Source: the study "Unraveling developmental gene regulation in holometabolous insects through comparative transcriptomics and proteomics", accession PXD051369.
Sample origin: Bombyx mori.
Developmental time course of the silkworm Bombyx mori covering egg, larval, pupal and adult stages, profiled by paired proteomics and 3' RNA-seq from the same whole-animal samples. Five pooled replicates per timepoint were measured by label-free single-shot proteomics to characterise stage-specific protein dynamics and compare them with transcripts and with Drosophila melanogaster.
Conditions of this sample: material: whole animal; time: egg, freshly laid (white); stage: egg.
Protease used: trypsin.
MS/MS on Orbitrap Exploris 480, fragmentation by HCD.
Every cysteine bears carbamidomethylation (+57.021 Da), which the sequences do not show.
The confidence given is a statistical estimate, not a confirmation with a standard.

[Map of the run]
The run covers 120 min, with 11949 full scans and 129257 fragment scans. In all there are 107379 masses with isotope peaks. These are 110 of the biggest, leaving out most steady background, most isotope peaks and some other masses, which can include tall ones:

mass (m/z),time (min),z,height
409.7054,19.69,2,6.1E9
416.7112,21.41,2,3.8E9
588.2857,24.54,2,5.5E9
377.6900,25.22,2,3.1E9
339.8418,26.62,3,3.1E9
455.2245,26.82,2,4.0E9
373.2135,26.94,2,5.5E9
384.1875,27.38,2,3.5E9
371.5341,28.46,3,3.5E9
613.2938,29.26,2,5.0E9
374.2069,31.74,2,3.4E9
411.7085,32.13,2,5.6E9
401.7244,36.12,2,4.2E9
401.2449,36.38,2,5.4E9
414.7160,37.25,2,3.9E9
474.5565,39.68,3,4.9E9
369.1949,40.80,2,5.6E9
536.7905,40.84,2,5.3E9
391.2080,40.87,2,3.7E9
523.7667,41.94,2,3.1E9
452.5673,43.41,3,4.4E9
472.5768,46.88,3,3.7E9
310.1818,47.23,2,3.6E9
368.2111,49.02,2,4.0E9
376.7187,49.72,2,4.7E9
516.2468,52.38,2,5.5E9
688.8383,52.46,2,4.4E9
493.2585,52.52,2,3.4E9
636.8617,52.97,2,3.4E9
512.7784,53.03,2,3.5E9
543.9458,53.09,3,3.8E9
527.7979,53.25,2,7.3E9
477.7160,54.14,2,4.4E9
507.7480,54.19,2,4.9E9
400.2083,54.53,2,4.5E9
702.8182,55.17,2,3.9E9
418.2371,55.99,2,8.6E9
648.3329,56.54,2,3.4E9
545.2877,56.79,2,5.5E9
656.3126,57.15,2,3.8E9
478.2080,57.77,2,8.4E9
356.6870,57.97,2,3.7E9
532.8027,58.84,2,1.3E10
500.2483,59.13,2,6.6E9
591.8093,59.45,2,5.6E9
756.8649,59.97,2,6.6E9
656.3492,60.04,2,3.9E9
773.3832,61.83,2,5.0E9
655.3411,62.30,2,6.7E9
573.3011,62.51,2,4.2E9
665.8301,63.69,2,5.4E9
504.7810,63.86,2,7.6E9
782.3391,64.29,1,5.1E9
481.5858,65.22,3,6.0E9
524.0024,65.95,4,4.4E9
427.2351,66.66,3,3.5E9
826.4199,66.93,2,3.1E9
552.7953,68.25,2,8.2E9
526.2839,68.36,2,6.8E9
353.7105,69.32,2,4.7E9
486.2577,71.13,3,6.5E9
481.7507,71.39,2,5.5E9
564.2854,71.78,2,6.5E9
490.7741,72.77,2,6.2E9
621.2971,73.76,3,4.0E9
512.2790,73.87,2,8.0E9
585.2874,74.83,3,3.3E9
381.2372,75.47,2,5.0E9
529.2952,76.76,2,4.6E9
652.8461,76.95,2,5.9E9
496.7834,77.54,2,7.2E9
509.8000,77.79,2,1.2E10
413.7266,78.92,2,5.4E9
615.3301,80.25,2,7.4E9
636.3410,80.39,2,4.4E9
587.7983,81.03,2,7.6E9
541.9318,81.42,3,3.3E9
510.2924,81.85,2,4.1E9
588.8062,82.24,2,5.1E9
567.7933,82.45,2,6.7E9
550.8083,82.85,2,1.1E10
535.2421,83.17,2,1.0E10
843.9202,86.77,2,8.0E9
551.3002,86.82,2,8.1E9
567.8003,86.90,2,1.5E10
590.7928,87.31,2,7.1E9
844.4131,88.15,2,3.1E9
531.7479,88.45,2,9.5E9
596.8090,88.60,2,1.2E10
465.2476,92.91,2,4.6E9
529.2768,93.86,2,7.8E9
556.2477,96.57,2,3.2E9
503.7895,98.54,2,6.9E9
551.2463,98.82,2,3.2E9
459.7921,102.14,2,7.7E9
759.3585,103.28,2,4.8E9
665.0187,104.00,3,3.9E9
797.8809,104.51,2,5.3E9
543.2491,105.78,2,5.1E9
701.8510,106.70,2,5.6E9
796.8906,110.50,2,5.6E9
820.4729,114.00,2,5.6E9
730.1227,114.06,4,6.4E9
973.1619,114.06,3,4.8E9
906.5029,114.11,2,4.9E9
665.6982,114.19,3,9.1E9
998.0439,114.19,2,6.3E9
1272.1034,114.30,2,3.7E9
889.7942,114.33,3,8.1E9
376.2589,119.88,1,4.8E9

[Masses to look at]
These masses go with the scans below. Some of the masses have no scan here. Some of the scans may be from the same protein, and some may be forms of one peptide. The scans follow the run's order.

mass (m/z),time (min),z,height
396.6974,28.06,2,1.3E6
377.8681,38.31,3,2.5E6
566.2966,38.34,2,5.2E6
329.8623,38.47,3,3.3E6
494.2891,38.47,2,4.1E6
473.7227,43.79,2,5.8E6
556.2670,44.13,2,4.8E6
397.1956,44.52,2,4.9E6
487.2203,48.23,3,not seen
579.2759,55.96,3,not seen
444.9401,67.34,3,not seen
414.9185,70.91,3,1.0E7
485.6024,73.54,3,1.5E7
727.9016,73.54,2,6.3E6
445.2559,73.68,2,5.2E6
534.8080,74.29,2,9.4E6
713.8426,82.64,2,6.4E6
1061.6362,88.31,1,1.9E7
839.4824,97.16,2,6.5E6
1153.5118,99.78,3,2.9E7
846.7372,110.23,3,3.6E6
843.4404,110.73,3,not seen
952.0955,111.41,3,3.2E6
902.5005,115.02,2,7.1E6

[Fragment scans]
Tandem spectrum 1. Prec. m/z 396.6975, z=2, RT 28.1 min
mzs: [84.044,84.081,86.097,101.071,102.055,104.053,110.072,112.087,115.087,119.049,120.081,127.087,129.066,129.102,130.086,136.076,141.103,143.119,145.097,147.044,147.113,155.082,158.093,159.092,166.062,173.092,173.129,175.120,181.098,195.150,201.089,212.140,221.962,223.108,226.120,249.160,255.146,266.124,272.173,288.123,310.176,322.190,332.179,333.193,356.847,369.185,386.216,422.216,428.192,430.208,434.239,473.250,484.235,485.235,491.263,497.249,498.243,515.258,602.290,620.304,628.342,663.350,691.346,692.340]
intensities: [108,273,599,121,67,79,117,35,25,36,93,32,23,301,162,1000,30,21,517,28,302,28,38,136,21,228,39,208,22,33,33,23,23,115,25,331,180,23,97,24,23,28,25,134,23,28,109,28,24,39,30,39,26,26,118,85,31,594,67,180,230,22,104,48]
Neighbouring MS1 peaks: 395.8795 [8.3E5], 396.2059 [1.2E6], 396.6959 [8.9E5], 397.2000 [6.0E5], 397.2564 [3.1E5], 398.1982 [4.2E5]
Explained peaks:
mz,ion
147.113,y1+
333.193,y2+
434.239,y3+
491.263,y4+
620.304,y5+
691.346,y6+
173.092,b2+
129.102,y1-H2O+
130.086,y1-NH3+
473.250,y4-H2O+
602.290,y5-H2O+
155.082,b2-H2O+
145.097,a2+
84.044,imm E-H2O
84.081,imm K-NH3
102.055,imm E
159.092,imm W
First choice: TAEGTWK
Estimated probability: 99%
Protein: Methanethiol oxidase (A0A8R2R1E9)

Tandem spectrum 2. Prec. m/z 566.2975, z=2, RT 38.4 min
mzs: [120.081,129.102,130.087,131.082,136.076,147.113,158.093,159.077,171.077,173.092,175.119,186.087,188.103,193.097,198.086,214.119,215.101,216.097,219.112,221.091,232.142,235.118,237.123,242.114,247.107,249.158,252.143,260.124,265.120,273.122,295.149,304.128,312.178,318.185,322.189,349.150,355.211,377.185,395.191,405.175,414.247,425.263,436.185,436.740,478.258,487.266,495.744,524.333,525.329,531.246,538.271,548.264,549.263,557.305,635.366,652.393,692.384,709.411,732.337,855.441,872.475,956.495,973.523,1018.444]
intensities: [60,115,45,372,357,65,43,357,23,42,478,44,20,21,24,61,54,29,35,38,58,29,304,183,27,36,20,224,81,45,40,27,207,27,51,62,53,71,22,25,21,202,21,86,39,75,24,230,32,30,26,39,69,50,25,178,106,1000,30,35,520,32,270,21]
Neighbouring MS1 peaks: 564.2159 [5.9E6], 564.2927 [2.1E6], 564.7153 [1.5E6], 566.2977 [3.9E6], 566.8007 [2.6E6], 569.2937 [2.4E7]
Explained peaks:
mz,ion
175.119,y1+
312.178,y2+
425.263,y3+
524.333,y4+
652.393,y5+
709.411,y6+
355.211,y6++
872.475,y7+
436.740,y7++
973.523,y8+
487.266,y8++
159.077,b2+
260.124,b3+
158.093,y1-NH3+
295.149,y2-NH3+
635.366,y5-NH3+
318.185,y5-NH3++
692.384,y6-NH3+
855.441,y7-NH3+
956.495,y8-NH3+
478.258,y8-H2O++
242.114,b3-H2O+
405.175,b4-H2O+
131.082,a2+
173.092,int(AT)
186.087,int(GQ)
193.097,int(YG-CO)
221.091,int(YG)
237.123,int(TY-CO)
247.107,int(TY-H2O)
265.120,int(TY)
349.150,int(YGQ)
136.076,imm Y
First choice: SATYGQVIHR
Estimated probability: 99%
Protein: Methanethiol oxidase (A0A8R2R1E9)

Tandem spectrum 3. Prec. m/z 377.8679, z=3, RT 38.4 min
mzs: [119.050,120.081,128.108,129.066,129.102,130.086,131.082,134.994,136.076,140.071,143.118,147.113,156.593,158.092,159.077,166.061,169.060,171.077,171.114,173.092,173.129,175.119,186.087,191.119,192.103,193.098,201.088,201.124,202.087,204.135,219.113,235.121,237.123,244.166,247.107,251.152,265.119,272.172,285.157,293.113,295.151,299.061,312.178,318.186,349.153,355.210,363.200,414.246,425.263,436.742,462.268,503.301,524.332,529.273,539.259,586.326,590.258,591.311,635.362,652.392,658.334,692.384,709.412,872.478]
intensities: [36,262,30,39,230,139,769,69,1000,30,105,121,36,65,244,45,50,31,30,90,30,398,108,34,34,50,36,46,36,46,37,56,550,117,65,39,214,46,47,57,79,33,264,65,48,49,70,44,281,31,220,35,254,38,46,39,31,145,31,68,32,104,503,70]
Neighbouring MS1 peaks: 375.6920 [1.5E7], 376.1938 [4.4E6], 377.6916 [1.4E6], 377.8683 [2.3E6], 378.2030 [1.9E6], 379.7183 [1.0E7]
The same neutral mass as scan 2, at another charge and at about the same time. The peaks in common include that scan's y2+, y3+, y4+, y5+, y6+, y6++, y7+ and y7++.
Explained peaks:
mz,ion
175.119,y1+
312.178,y2+
156.593,y2++
425.263,y3+
524.332,y4+
652.392,y5+
709.412,y6+
355.210,y6++
872.478,y7+
436.742,y7++
159.077,b2+
158.092,y1-NH3+
295.151,y2-NH3+
635.362,y5-NH3+
318.186,y5-NH3++
692.384,y6-NH3+
590.258,b6-H2O+
131.082,a2+
173.092,int(AT)
186.087,int(GQ)
237.123,int(TY-CO)
247.107,int(TY-H2O)
251.152,int(IH)
265.119,int(TY)
285.157,int(GQV)
349.153,int(YGQ)
136.076,imm Y
First choice: SATYGQVIHR
Estimated probability: 99%
Protein: Methanethiol oxidase (A0A8R2R1E9)

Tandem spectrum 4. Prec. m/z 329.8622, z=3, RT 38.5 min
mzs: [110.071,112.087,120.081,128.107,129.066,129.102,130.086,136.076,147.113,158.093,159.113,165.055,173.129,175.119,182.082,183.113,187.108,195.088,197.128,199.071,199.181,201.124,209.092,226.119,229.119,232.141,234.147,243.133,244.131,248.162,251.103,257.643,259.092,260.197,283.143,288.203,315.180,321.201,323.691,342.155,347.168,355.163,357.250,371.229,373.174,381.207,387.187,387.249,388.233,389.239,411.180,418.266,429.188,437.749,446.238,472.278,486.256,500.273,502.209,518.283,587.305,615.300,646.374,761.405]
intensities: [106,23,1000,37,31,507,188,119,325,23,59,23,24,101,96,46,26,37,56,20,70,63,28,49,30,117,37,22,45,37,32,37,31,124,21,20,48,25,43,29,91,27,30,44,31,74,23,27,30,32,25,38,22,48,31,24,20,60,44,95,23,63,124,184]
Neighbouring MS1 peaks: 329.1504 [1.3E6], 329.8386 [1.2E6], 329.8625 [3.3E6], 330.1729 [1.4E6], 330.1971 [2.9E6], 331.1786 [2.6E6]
Explained peaks:
mz,ion
147.113,y1+
260.197,y2+
389.239,y3+
518.283,y4+
646.374,y5+
323.691,y5++
761.405,y6+
381.207,y6++
437.749,y7++
129.102,y1-H2O+
130.086,y1-NH3+
371.229,y3-H2O+
500.273,y4-H2O+
315.180,y5-NH3++
199.181,a2+
355.163,int(DKE-H2O)
373.174,int(DKE)
387.187,int(KEE)
486.256,int(LDKE)
First choice: ILDKEELK
Estimated probability: 99%
Protein: Methanethiol oxidase (A0A8R2R1E9)
Likely interfering peptide: FGHSIVDGR (3+, m/z 329.84): y1+ 175.119, y2+ 232.141, b3+ 342.155, y3+ 347.168, b4+ 429.188, y4+ 446.238

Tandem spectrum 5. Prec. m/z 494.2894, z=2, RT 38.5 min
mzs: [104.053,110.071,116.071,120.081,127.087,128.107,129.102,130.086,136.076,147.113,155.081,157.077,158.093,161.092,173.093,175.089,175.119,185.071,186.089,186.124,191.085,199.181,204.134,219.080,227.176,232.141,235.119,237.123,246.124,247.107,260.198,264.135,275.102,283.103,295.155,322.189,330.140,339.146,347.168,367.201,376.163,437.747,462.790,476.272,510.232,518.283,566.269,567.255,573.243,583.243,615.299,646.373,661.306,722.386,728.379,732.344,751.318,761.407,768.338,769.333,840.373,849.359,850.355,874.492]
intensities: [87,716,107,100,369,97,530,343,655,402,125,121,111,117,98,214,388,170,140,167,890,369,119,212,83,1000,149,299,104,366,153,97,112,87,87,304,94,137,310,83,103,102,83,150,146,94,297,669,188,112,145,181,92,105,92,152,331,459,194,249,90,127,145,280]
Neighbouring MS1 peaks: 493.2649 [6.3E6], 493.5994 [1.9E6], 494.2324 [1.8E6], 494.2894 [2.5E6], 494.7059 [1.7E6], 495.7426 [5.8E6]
Same neutral mass as scan 4, at another charge and at about the same time. The peaks in common include that scan's y1+, y2+, y4+, y5+, y6+ and y7++.
Explained peaks:
mz,ion
147.113,y1+
260.198,y2+
518.283,y4+
646.373,y5+
761.407,y6+
874.492,y7+
437.747,y7++
227.176,b2+
728.379,b6+
129.102,y1-H2O+
130.086,y1-NH3+
199.181,a2+
First choice: ILDKEELK
Estimated probability: 99%
Protein: Methanethiol oxidase (A0A8R2R1E9)

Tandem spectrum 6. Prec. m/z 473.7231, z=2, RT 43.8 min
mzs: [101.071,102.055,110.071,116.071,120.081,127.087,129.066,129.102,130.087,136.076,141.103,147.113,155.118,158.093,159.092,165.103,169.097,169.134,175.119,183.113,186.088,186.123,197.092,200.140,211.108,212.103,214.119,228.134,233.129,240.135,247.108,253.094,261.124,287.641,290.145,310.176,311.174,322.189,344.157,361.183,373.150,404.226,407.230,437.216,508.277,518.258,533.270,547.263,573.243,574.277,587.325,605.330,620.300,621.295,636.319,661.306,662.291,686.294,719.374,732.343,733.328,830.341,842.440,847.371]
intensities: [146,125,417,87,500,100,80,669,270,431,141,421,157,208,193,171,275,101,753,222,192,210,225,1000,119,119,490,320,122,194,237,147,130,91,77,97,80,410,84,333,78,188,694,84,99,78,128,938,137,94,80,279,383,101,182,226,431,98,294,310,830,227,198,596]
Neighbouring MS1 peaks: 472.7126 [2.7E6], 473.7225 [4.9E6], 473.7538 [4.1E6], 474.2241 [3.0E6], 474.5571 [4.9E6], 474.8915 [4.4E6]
Explained peaks:
mz,ion
175.119,y1+
290.145,y2+
361.183,y3+
547.263,y4+
662.291,y5+
733.328,y6+
847.371,y7+
214.119,b2+
158.093,y1-NH3+
344.157,y3-NH3+
830.341,y7-NH3+
197.092,b2-NH3+
186.123,a2+
373.150,int(ADW)
159.092,imm W
First choice: VNADWADR
Estimated probability: 99%
Protein: Amidase domain-containing protein (A0A8R2DJE9)
Likely interfering peptide: QYGQNVASHDFR (3+, m/z 474.56): y2+ 322.189, y3+ 437.216, y4+ 574.277, y5+ 661.306, y6+ 732.343

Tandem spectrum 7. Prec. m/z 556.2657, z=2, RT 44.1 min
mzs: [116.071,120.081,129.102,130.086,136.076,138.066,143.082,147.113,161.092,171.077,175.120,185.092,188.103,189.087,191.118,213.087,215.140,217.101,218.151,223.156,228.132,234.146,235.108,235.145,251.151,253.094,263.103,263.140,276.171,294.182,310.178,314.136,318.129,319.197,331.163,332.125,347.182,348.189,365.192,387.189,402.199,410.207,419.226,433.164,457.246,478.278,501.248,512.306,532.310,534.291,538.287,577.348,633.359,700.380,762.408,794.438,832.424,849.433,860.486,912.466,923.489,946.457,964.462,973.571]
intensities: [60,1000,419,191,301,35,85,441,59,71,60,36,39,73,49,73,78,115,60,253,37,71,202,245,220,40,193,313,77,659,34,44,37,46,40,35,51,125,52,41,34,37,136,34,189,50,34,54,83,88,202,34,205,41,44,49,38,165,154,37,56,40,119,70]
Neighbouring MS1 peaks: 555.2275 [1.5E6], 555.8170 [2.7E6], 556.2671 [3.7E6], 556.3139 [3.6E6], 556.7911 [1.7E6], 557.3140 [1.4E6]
Explained peaks:
mz,ion
147.113,y1+
234.146,y2+
348.189,y3+
419.226,y4+
532.310,y5+
633.359,y6+
762.408,y7+
849.433,y8+
964.462,y9+
263.103,b2+
129.102,y1-H2O+
130.086,y1-NH3+
331.163,y3-NH3+
402.199,y4-NH3+
946.457,y9-H2O+
332.125,b3-H2O+
235.108,a2+
318.129,int(SET)
120.081,imm F
First choice: FDSETLANSK
Estimated probability: 99%
Protein: DnaJ domain-containing protein (692804, Q2F6B3)

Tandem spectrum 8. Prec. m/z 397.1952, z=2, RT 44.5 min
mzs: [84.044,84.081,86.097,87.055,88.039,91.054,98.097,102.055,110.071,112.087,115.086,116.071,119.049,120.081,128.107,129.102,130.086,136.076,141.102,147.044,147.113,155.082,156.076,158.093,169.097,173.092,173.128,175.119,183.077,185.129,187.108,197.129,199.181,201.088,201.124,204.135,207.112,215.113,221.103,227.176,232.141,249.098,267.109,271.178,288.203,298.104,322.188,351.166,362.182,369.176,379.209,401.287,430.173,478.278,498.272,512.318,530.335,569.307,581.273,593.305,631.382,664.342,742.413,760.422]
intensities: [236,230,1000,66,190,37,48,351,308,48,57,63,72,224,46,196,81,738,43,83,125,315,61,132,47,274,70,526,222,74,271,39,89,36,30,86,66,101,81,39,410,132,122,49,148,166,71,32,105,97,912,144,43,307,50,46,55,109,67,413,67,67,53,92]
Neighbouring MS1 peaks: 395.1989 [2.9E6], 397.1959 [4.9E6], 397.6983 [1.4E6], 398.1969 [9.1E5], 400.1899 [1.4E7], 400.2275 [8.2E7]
Explained peaks:
mz,ion
175.119,y1+
232.141,y2+
379.209,y3+
478.278,y4+
593.305,y5+
664.342,y6+
201.088,b2+
158.093,y1-NH3+
215.113,y2-NH3+
362.182,y3-NH3+
183.077,b2-H2O+
298.104,b3-H2O+
102.055,a1+
173.092,a2+
84.044,imm E-H2O
88.039,imm D
112.087,imm R-NH3
120.081,imm F
First choice: EADVFGR
Estimated probability: 99%
Protein: Amidase domain-containing protein (A0A8R2DJE9)
Likely interfering peptide: YEHETELLR (3+, m/z 397.20): y2+ 288.203, y3+ 401.287, b3+ 430.173, y5+ 631.382, y6+ 760.422

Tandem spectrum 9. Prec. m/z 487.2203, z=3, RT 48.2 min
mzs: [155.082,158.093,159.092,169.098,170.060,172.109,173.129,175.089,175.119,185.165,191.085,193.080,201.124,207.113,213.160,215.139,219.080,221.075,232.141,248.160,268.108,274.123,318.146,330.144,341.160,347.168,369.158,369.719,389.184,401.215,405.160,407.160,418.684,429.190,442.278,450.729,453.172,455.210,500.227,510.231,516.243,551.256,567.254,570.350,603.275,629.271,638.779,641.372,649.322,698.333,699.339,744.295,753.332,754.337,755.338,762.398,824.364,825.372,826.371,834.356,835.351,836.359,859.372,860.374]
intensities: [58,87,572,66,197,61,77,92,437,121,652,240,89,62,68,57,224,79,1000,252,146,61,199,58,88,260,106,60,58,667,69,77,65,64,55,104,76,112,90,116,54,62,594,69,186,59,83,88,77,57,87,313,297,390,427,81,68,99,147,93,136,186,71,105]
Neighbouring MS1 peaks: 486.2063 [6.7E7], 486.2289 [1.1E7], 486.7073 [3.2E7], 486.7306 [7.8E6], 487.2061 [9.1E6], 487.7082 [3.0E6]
Explained peaks:
mz,ion
175.119,y1+
401.215,y3+
516.243,y4+
603.275,y5+
429.190,b4+
500.227,b5+
629.271,b6+
744.295,b7+
158.093,y1-NH3+
699.339,y6-NH3+
274.123,b3-H2O+
First choice: SGFHAEDISDPER
Estimated probability: 99%
Protein: Methanethiol oxidase (A0A8R2R1E9)

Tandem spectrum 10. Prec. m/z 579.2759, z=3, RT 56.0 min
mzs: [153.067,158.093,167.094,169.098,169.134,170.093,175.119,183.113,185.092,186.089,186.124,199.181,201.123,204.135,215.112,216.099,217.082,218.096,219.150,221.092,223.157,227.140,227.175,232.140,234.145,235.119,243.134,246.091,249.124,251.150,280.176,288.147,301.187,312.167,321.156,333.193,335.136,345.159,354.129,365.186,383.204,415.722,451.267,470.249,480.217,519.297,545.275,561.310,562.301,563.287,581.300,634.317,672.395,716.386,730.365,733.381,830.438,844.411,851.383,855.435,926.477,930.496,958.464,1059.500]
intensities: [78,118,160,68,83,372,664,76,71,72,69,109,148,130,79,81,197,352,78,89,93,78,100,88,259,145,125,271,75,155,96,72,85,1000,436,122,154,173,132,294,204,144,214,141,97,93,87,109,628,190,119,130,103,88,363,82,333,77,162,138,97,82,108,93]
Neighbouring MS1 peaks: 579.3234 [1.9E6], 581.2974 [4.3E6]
Explained peaks:
mz,ion
175.119,y1+
232.140,y2+
333.193,y3+
470.249,y4+
730.365,y6+
844.411,y7+
958.464,y8+
1059.500,y9+
246.091,b2+
345.159,b3+
158.093,y1-NH3+
215.112,y2-NH3+
218.096,a2+
First choice: NMVFGQTNNPYHTGR
Estimated probability: 90%
Protein: Amidase domain-containing protein (A0A8R2DJE9)

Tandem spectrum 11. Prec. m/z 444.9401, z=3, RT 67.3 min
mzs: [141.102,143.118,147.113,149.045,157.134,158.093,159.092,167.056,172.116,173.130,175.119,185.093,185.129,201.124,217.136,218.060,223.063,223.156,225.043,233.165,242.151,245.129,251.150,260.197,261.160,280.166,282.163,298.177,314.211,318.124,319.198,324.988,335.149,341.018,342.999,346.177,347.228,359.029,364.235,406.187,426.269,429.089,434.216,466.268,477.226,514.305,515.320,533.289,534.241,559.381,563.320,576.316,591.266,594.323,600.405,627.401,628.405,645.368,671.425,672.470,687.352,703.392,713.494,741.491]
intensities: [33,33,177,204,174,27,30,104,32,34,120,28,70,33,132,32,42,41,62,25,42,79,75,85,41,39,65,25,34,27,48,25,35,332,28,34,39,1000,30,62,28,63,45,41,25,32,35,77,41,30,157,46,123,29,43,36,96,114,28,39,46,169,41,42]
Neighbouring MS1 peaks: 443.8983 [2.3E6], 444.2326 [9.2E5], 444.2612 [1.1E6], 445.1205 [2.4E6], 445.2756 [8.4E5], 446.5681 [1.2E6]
Explained peaks:
mz,ion
147.113,y1+
319.198,y3+
466.268,y4+
563.320,y5+
282.163,y5++
671.425,b6+
201.124,y2-NH3+
645.368,y6-NH3+
First choice: KKPFLGVPFTAK
Estimated probability: 70%
Competing matches: none of these, 30%
Protein: Amidase domain-containing protein (A0A8R2DJE9), if the peptide is right

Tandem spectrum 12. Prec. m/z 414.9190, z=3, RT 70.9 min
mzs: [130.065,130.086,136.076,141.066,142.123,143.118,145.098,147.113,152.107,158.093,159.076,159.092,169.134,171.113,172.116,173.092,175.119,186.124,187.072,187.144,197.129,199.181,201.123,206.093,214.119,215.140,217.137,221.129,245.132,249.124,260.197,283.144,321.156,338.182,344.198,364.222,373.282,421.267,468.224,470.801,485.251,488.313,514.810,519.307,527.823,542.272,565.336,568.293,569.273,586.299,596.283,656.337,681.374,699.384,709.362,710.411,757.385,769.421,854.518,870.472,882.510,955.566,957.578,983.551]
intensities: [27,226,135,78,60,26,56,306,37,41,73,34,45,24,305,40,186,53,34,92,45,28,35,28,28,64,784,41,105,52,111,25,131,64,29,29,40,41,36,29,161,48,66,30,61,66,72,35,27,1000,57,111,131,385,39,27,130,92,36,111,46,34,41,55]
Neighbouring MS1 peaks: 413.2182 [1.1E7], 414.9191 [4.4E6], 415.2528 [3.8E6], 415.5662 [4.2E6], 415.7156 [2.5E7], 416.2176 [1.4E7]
Explained peaks:
mz,ion
147.113,y1+
260.197,y2+
373.282,y3+
187.144,y3++
488.313,y4+
957.578,y8+
514.810,y9++
565.336,y10++
215.140,b2+
870.472,b8+
983.551,b9+
130.086,y1-NH3+
197.129,b2-H2O+
955.566,a9+
First choice: LTAALREDLLK
Estimated probability: 99%
Protein: Amidase domain-containing protein (A0A8R2DJE9)

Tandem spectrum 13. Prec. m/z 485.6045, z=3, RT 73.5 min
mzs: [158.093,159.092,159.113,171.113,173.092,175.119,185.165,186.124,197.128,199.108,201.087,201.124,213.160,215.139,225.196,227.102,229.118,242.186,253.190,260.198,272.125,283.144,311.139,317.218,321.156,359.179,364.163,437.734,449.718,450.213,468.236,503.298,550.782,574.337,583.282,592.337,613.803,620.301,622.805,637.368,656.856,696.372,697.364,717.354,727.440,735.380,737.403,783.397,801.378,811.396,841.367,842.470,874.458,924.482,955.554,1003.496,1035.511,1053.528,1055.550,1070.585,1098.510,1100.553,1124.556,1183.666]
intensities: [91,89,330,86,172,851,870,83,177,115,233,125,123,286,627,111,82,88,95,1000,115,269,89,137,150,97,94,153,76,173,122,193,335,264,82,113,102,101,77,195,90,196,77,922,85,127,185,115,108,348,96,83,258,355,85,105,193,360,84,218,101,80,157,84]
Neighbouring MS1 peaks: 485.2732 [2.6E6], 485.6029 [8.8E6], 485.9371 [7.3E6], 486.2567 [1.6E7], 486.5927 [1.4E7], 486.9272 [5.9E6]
Explained peaks:
mz,ion
260.198,y2+
727.440,y6+
842.470,y7+
955.554,y8+
1070.585,y9+
1183.666,y10+
592.337,y10++
656.856,y11++
272.125,b3+
242.186,y2-H2O+
First choice: AAELDLDRPVDLK
Estimated probability: 90%
Protein: Amidase domain-containing protein (A0A8R2DJE9)
Likely interfering peptide: VIGSPEHYAWGIK (3+, m/z 486.26): b2+ 213.160, y3+ 317.218, y4+ 503.298, y5+ 574.337, y7+ 874.458, y8+ 1003.496, y9+ 1100.553

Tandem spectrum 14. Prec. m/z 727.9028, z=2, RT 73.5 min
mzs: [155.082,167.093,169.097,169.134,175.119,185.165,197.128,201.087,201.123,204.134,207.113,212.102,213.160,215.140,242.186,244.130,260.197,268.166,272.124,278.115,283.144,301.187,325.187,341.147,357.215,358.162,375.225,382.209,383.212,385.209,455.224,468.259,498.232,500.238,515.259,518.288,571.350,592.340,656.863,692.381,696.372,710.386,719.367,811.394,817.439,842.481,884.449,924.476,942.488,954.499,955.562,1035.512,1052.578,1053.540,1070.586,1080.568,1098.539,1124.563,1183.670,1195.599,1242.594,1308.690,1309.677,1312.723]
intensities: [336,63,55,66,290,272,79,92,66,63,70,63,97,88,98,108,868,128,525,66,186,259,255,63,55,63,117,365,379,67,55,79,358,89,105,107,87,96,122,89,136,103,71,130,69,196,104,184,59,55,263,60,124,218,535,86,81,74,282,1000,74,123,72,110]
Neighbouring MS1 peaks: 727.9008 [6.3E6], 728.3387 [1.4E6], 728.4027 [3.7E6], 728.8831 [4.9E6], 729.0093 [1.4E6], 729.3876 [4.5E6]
The same neutral mass as scan 13, at another charge and at about the same time. Recurring here: scan 13's b3+, y2+, y7+, y8+, y9+, y10+, y10++ and y11++.
Explained peaks:
mz,ion
260.197,y2+
375.225,y3+
571.350,y5+
842.481,y7+
955.562,y8+
1070.586,y9+
1183.670,y10+
592.340,y10++
1312.723,y11+
656.863,y11++
692.381,y12++
272.124,b3+
385.209,b4+
500.238,b5+
884.449,b8+
1080.568,b10+
1195.599,b11+
1308.690,b12+
242.186,y2-H2O+
357.215,y3-H2O+
1052.578,y9-H2O+
244.130,a3+
169.134,int(PV-CO)
197.128,int(PV)
201.087,int(AE)
358.162,int(ELD)
468.259,int(DRPV)
First choice: AAELDLDRPVDLK
Estimated probability: 90%
Protein: Amidase domain-containing protein (A0A8R2DJE9)

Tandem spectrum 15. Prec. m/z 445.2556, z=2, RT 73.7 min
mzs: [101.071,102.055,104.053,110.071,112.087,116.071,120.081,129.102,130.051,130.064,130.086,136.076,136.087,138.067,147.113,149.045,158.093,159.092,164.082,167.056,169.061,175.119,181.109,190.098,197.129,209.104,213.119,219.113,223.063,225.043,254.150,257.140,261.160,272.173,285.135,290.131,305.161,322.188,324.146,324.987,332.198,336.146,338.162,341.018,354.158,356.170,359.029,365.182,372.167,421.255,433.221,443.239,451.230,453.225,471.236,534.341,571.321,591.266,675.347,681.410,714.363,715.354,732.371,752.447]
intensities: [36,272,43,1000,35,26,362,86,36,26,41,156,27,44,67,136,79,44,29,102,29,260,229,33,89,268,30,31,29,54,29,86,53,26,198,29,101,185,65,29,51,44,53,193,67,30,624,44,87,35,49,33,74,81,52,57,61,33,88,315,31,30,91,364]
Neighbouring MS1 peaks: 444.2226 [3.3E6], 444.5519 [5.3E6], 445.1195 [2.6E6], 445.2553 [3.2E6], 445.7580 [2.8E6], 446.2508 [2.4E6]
Explained peaks:
mz,ion
175.119,y1+
322.188,y2+
421.255,y3+
534.341,y4+
681.410,y5+
752.447,y6+
209.104,b2+
356.170,b3+
158.093,y1-NH3+
305.161,y2-NH3+
338.162,b3-H2O+
181.109,a2+
219.113,int(AF)
261.160,int(FL)
332.198,int(AFL)
110.071,imm H
112.087,imm R-NH3
120.081,imm F
First choice: HAFLVFR
Estimated probability: 99%
Protein: Amidase domain-containing protein (A0A8R2DJE9)

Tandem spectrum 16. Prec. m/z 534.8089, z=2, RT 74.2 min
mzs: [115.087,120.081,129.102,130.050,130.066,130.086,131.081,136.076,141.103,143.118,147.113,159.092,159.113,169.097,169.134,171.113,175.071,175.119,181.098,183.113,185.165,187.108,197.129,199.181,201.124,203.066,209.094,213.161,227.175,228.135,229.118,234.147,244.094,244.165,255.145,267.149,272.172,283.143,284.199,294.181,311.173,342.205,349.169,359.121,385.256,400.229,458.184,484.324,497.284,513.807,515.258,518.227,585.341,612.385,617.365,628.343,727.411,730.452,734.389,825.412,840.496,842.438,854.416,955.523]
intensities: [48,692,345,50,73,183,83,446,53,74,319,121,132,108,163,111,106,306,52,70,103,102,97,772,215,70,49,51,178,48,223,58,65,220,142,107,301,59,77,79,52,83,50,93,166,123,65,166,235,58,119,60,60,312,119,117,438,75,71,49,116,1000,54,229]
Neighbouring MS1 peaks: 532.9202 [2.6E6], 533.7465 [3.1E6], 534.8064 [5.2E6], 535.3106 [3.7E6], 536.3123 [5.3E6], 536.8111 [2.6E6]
Explained peaks:
mz,ion
175.119,y1+
272.172,y2+
385.256,y3+
484.324,y4+
612.385,y5+
727.411,y6+
842.438,y7+
955.523,y8+
227.175,b2+
342.205,b3+
255.145,y2-NH3+
825.412,y7-NH3+
199.181,a2+
359.121,int(DDQ)
First choice: LLDDQVLPR
Estimated probability: 99%
Protein: Amidase domain-containing protein (A0A8R2DJE9)

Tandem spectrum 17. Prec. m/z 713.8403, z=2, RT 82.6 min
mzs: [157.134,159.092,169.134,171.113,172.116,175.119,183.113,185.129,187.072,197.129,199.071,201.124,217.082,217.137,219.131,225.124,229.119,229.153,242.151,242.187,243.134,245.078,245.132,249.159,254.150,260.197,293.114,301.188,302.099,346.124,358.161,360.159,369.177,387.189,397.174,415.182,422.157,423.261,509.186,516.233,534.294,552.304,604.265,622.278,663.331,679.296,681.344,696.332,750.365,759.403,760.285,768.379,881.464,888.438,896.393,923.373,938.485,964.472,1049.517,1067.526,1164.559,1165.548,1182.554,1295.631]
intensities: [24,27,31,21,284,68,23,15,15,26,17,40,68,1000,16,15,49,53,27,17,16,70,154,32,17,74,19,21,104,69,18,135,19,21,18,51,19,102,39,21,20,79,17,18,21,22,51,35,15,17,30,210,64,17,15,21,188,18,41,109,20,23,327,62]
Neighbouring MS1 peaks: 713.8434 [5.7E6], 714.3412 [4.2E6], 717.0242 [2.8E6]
Explained peaks:
mz,ion
260.197,y2+
423.261,y3+
552.304,y4+
681.344,y5+
768.379,y6+
881.464,y7+
938.485,y8+
1067.526,y9+
1182.554,y10+
1295.631,y11+
245.132,b2+
360.159,b3+
242.187,y2-H2O+
534.294,y4-H2O+
663.331,y5-H2O+
750.365,y6-H2O+
1049.517,y9-H2O+
217.137,a2+
171.113,int(GL)
183.113,int(LS-H2O)
187.072,int(EG)
199.071,int(SE-H2O)
201.124,int(LS)
217.082,int(SE)
229.119,int(LD)
245.078,int(DE)
293.114,int(EY)
302.099,int(DEG)
346.124,int(SEE)
358.161,int(LDE)
387.189,int(EGLS)
415.182,int(LDEG)
422.157,int(EEY)
509.186,int(SEEY)
First choice: MLDEGLSEEYLK
Estimated probability: 99%
Protein: Amidase domain-containing protein (A0A8R2DJE9)

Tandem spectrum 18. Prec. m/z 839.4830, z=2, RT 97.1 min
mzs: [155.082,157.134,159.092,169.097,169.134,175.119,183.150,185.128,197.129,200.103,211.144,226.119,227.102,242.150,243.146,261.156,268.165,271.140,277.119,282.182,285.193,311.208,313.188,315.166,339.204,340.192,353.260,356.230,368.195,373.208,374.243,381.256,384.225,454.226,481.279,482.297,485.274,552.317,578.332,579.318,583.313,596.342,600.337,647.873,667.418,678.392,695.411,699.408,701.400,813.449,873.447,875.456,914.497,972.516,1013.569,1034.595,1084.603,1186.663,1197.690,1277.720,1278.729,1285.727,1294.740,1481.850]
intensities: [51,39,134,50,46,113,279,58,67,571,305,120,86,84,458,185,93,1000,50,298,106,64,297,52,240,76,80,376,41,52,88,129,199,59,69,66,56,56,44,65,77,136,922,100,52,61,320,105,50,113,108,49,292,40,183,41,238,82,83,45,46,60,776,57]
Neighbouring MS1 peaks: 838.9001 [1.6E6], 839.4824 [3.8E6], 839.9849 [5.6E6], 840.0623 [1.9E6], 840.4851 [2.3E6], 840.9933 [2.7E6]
Explained peaks:
mz,ion
261.156,y2+
374.243,y3+
600.337,y5+
699.408,y6+
813.449,y7+
914.497,y8+
1013.569,y9+
1084.603,y10+
1197.690,y11+
1294.740,y12+
647.873,y12++
200.103,b3+
271.140,b4+
384.225,b5+
481.279,b6+
243.146,y2-H2O+
356.230,y3-H2O+
485.274,y4-H2O+
583.313,y5-NH3+
1277.720,y12-NH3+
695.411,y13-H2O++
157.134,int(AL-CO)
169.134,int(VP-CO)
183.150,int(LP-CO)
185.128,int(AL)
197.129,int(VP)
211.144,int(LP)
227.102,int(PE)
242.150,int(GAL)
282.182,int(ALP)
313.188,int(AGAL)
315.166,int(VTN)
339.204,int(GALP)
482.297,int(PLAVT)
596.342,int(PLAVTN)
1278.729,y12-NH3+ iso1
First choice: AAGALPLAVTNVPEINK
Estimated probability: 99%
Protein: Amidase domain-containing protein (A0A8R2DJE9)

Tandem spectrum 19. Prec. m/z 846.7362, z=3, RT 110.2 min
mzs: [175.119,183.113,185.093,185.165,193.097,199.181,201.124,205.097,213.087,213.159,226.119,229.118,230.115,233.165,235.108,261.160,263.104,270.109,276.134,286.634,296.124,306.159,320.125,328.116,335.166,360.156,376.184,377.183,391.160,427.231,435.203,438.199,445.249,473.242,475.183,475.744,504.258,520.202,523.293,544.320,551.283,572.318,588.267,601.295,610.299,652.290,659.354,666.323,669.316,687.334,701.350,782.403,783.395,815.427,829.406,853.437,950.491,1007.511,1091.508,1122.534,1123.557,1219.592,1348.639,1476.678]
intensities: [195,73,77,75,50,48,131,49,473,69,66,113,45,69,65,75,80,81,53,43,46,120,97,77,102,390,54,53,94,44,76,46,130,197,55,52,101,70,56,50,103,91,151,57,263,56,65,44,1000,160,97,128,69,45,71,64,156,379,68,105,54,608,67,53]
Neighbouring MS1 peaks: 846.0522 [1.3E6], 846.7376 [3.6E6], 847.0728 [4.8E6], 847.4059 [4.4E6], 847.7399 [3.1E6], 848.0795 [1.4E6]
Explained peaks:
mz,ion
175.119,y1+
306.159,y2+
435.203,y3+
286.634,y4++
669.316,y5+
782.403,y6+
853.437,y7+
950.491,y8+
475.744,y8++
1007.511,y9+
504.258,y9++
1122.534,y10+
1219.592,y11+
610.299,y11++
1348.639,y12+
1476.678,y14+
229.118,b2+
588.267,b5+
701.350,b6+
652.290,y5-NH3+
601.295,y11-H2O++
201.124,a2+
185.093,int(DP-CO)
185.165,int(LV-CO)
205.097,int(FG)
213.087,int(DP)
213.159,int(LV)
226.119,int(GPA)
233.165,int(FL-CO)
235.108,int(DF-CO)
261.160,int(FL)
263.104,int(DF)
270.109,int(PDG)
276.134,int(FGA)
320.125,int(DFG)
328.116,int(DPD)
360.156,int(PDF)
376.184,int(DFL)
391.160,int(DFGA)
438.199,int(PDGPA)
473.242,int(PDFL)
475.183,int(DPDF)
551.283,int(PDGPAL)
687.334,int(PDFLVD)
First choice: LDPDFLVDFGAEPDGPALPHEMR
Estimated probability: 99%
Protein: Methanethiol oxidase (A0A8R2R1E9)

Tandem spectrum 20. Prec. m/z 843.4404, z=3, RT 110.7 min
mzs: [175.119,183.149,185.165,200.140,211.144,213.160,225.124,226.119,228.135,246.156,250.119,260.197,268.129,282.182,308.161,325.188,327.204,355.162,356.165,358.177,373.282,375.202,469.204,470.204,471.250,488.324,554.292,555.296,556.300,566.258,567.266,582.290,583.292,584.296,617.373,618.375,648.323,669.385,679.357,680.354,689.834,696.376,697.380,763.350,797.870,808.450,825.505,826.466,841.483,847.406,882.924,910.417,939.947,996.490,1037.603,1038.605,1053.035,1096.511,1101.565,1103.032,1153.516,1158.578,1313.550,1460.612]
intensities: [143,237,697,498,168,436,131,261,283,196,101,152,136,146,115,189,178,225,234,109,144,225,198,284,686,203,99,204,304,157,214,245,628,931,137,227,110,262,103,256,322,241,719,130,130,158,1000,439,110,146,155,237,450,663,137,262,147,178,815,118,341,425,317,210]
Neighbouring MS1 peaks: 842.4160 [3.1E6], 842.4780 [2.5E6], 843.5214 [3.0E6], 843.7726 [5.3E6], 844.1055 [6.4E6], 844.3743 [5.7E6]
Explained peaks:
mz,ion
175.119,y1+
246.156,y2+
375.202,y3+
689.834,y11++
797.870,y13++
847.406,y14++
882.924,y15++
939.947,y16++
996.490,y17++
1053.035,y18++
1101.565,y19++
1158.578,y20++
213.160,b2+
327.204,b3+
185.165,a2+
325.188,int(NPI)
First choice: IVNPILNAVTDERFEEALEEAR
Estimated probability: 99%
Protein: Amidase domain-containing protein (A0A8R2DJE9)
Likely interfering peptide: NLFCGWFDADLSDK (2+, m/z 844.37): b2+ 228.135, y6+ 648.323, y7+ 763.350, y8+ 910.417, y10+ 1153.516, y11+ 1313.550, y12+ 1460.612

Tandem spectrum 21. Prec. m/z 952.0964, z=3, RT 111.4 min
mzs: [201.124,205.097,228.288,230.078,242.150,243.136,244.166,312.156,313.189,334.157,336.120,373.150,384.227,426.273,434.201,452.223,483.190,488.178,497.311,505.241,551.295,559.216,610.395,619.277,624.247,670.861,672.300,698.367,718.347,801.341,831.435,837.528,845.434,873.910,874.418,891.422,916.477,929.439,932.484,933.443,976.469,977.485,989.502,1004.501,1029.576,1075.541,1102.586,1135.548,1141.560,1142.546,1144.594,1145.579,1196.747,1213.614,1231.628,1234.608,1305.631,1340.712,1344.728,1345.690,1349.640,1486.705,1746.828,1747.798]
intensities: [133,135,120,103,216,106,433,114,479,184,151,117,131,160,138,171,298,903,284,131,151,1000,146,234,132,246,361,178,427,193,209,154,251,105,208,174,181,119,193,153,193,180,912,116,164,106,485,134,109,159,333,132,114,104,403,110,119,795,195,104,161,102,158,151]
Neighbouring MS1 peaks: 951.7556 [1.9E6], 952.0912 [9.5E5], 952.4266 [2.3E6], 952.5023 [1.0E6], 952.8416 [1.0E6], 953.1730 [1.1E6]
Explained peaks:
mz,ion
244.166,y2+
891.422,y8+
1004.501,y9+
1135.548,y10+
1234.608,y11+
1349.640,y12+
1486.705,y13+
1746.828,y15+
873.910,y15++
205.097,b2+
483.190,b4+
384.227,y4-H2O+
929.439,y16-NH3++
801.341,b12-H2O++
874.418,y15++ iso1
First choice: FGYDFWYQPYHDVMISSEWGTPK as its M+1 isotope
Estimated probability: 90%
Protein: Methanethiol oxidase (A0A8R2R1E9)

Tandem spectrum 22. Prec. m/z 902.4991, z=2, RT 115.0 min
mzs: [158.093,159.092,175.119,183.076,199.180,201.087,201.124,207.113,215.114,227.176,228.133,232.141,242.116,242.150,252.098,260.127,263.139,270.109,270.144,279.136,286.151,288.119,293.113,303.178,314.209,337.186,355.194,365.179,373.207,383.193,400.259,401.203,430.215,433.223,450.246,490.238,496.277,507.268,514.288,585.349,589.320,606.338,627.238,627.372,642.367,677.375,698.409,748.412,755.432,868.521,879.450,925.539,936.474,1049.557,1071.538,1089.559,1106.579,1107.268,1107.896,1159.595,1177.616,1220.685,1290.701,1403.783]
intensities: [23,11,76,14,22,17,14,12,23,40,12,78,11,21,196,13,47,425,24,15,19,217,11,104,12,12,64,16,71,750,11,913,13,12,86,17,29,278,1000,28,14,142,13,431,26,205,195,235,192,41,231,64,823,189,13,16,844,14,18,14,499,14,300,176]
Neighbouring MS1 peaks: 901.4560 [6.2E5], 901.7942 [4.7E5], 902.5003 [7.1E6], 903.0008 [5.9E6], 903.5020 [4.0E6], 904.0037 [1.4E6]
Explained peaks:
mz,ion
175.119,y1+
232.141,y2+
303.178,y3+
450.246,y4+
507.268,y5+
606.338,y6+
677.375,y7+
748.412,y8+
879.450,y9+
936.474,y10+
1049.557,y11+
1106.579,y12+
1177.616,y13+
1290.701,y14+
1403.783,y15+
201.087,b2+
288.119,b3+
401.203,b4+
514.288,b5+
627.372,b6+
698.409,b7+
755.432,b8+
868.521,b9+
925.539,b10+
158.093,y1-NH3+
215.114,y2-NH3+
286.151,y3-NH3+
433.223,y4-NH3+
490.238,y5-NH3+
1089.559,y12-NH3+
183.076,b2-H2O+
270.109,b3-H2O+
383.193,b4-H2O+
496.277,b5-H2O+
260.127,a3+
373.207,a4+
199.180,int(II-CO)
201.124,int(SI)
227.176,int(II)
228.133,int(GLG)
242.150,int(LAG)
314.209,int(SII)
First choice: [+42.0106]-ASSIILAGLGMAAVGFAGR
Estimated probability: 90%
Protein: DnaJ domain-containing protein (692804, Q2F6B3)

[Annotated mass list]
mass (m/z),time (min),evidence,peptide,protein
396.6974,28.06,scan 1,TAEGTWK,Methanethiol oxidase (A0A8R2R1E9)
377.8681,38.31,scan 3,SATYGQVIHR,Methanethiol oxidase (A0A8R2R1E9)
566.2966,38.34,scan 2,SATYGQVIHR,Methanethiol oxidase (A0A8R2R1E9)
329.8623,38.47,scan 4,ILDKEELK,Methanethiol oxidase (A0A8R2R1E9)
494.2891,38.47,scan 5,ILDKEELK,Methanethiol oxidase (A0A8R2R1E9)
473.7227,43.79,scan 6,VNADWADR,Amidase domain-containing protein (A0A8R2DJE9)
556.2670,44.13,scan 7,FDSETLANSK,DnaJ domain-containing protein (Q2F6B3)
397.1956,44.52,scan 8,EADVFGR,Amidase domain-containing protein (A0A8R2DJE9)
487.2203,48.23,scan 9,SGFHAEDISDPER,Methanethiol oxidase (A0A8R2R1E9)
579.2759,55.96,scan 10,NMVFGQTNNPYHTGR,Amidase domain-containing protein (A0A8R2DJE9)
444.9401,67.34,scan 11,KKPFLGVPFTAK (uncertain),"Amidase domain-containing protein (A0A8R2DJE9), if the peptide is right"
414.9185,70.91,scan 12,LTAALREDLLK,Amidase domain-containing protein (A0A8R2DJE9)
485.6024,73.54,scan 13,AAELDLDRPVDLK,Amidase domain-containing protein (A0A8R2DJE9)
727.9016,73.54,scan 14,AAELDLDRPVDLK,Amidase domain-containing protein (A0A8R2DJE9)
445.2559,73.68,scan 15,HAFLVFR,Amidase domain-containing protein (A0A8R2DJE9)
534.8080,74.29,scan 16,LLDDQVLPR,Amidase domain-containing protein (A0A8R2DJE9)
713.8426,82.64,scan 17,MLDEGLSEEYLK,Amidase domain-containing protein (A0A8R2DJE9)
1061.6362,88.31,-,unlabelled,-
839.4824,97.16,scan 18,AAGALPLAVTNVPEINK,Amidase domain-containing protein (A0A8R2DJE9)
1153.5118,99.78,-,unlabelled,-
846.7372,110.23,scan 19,LDPDFLVDFGAEPDGPALPHEMR,Methanethiol oxidase (A0A8R2R1E9)
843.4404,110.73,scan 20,IVNPILNAVTDERFEEALEEAR,Amidase domain-containing protein (A0A8R2DJE9)
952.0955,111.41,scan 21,FGYDFWYQPYHDVMISSEWGTPK as its M+1 isotope,Methanethiol oxidase (A0A8R2R1E9)
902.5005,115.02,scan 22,[+42.0106]-ASSIILAGLGMAAVGFAGR,DnaJ domain-containing protein (Q2F6B3)

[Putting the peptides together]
- Scans 1, 2, 3, 4, 5, 9, 19 and 21: 6 peptides of Methanethiol oxidase (A0A8R2R1E9). These scans cover residues 57-66, 189-211, 215-227, 285-291, 368-375 and 443-465 of its 480 residues.
- Scans 6, 8, 10, 12, 13, 14, 15, 16, 17, 18 and 20: 10 peptides of Amidase domain-containing protein (A0A8R2DJE9). These scans cover residues 34-40, 103-124, 129-140, 186-202, 208-222, 311-323, 385-391 and 424-451 of its 545 residues. Scan 11 may belong here too.
- Scans 7 and 22: 2 peptides of DnaJ domain-containing protein (692804, Q2F6B3). These scans cover residues 2-20 and 43-52 of its 119 residues.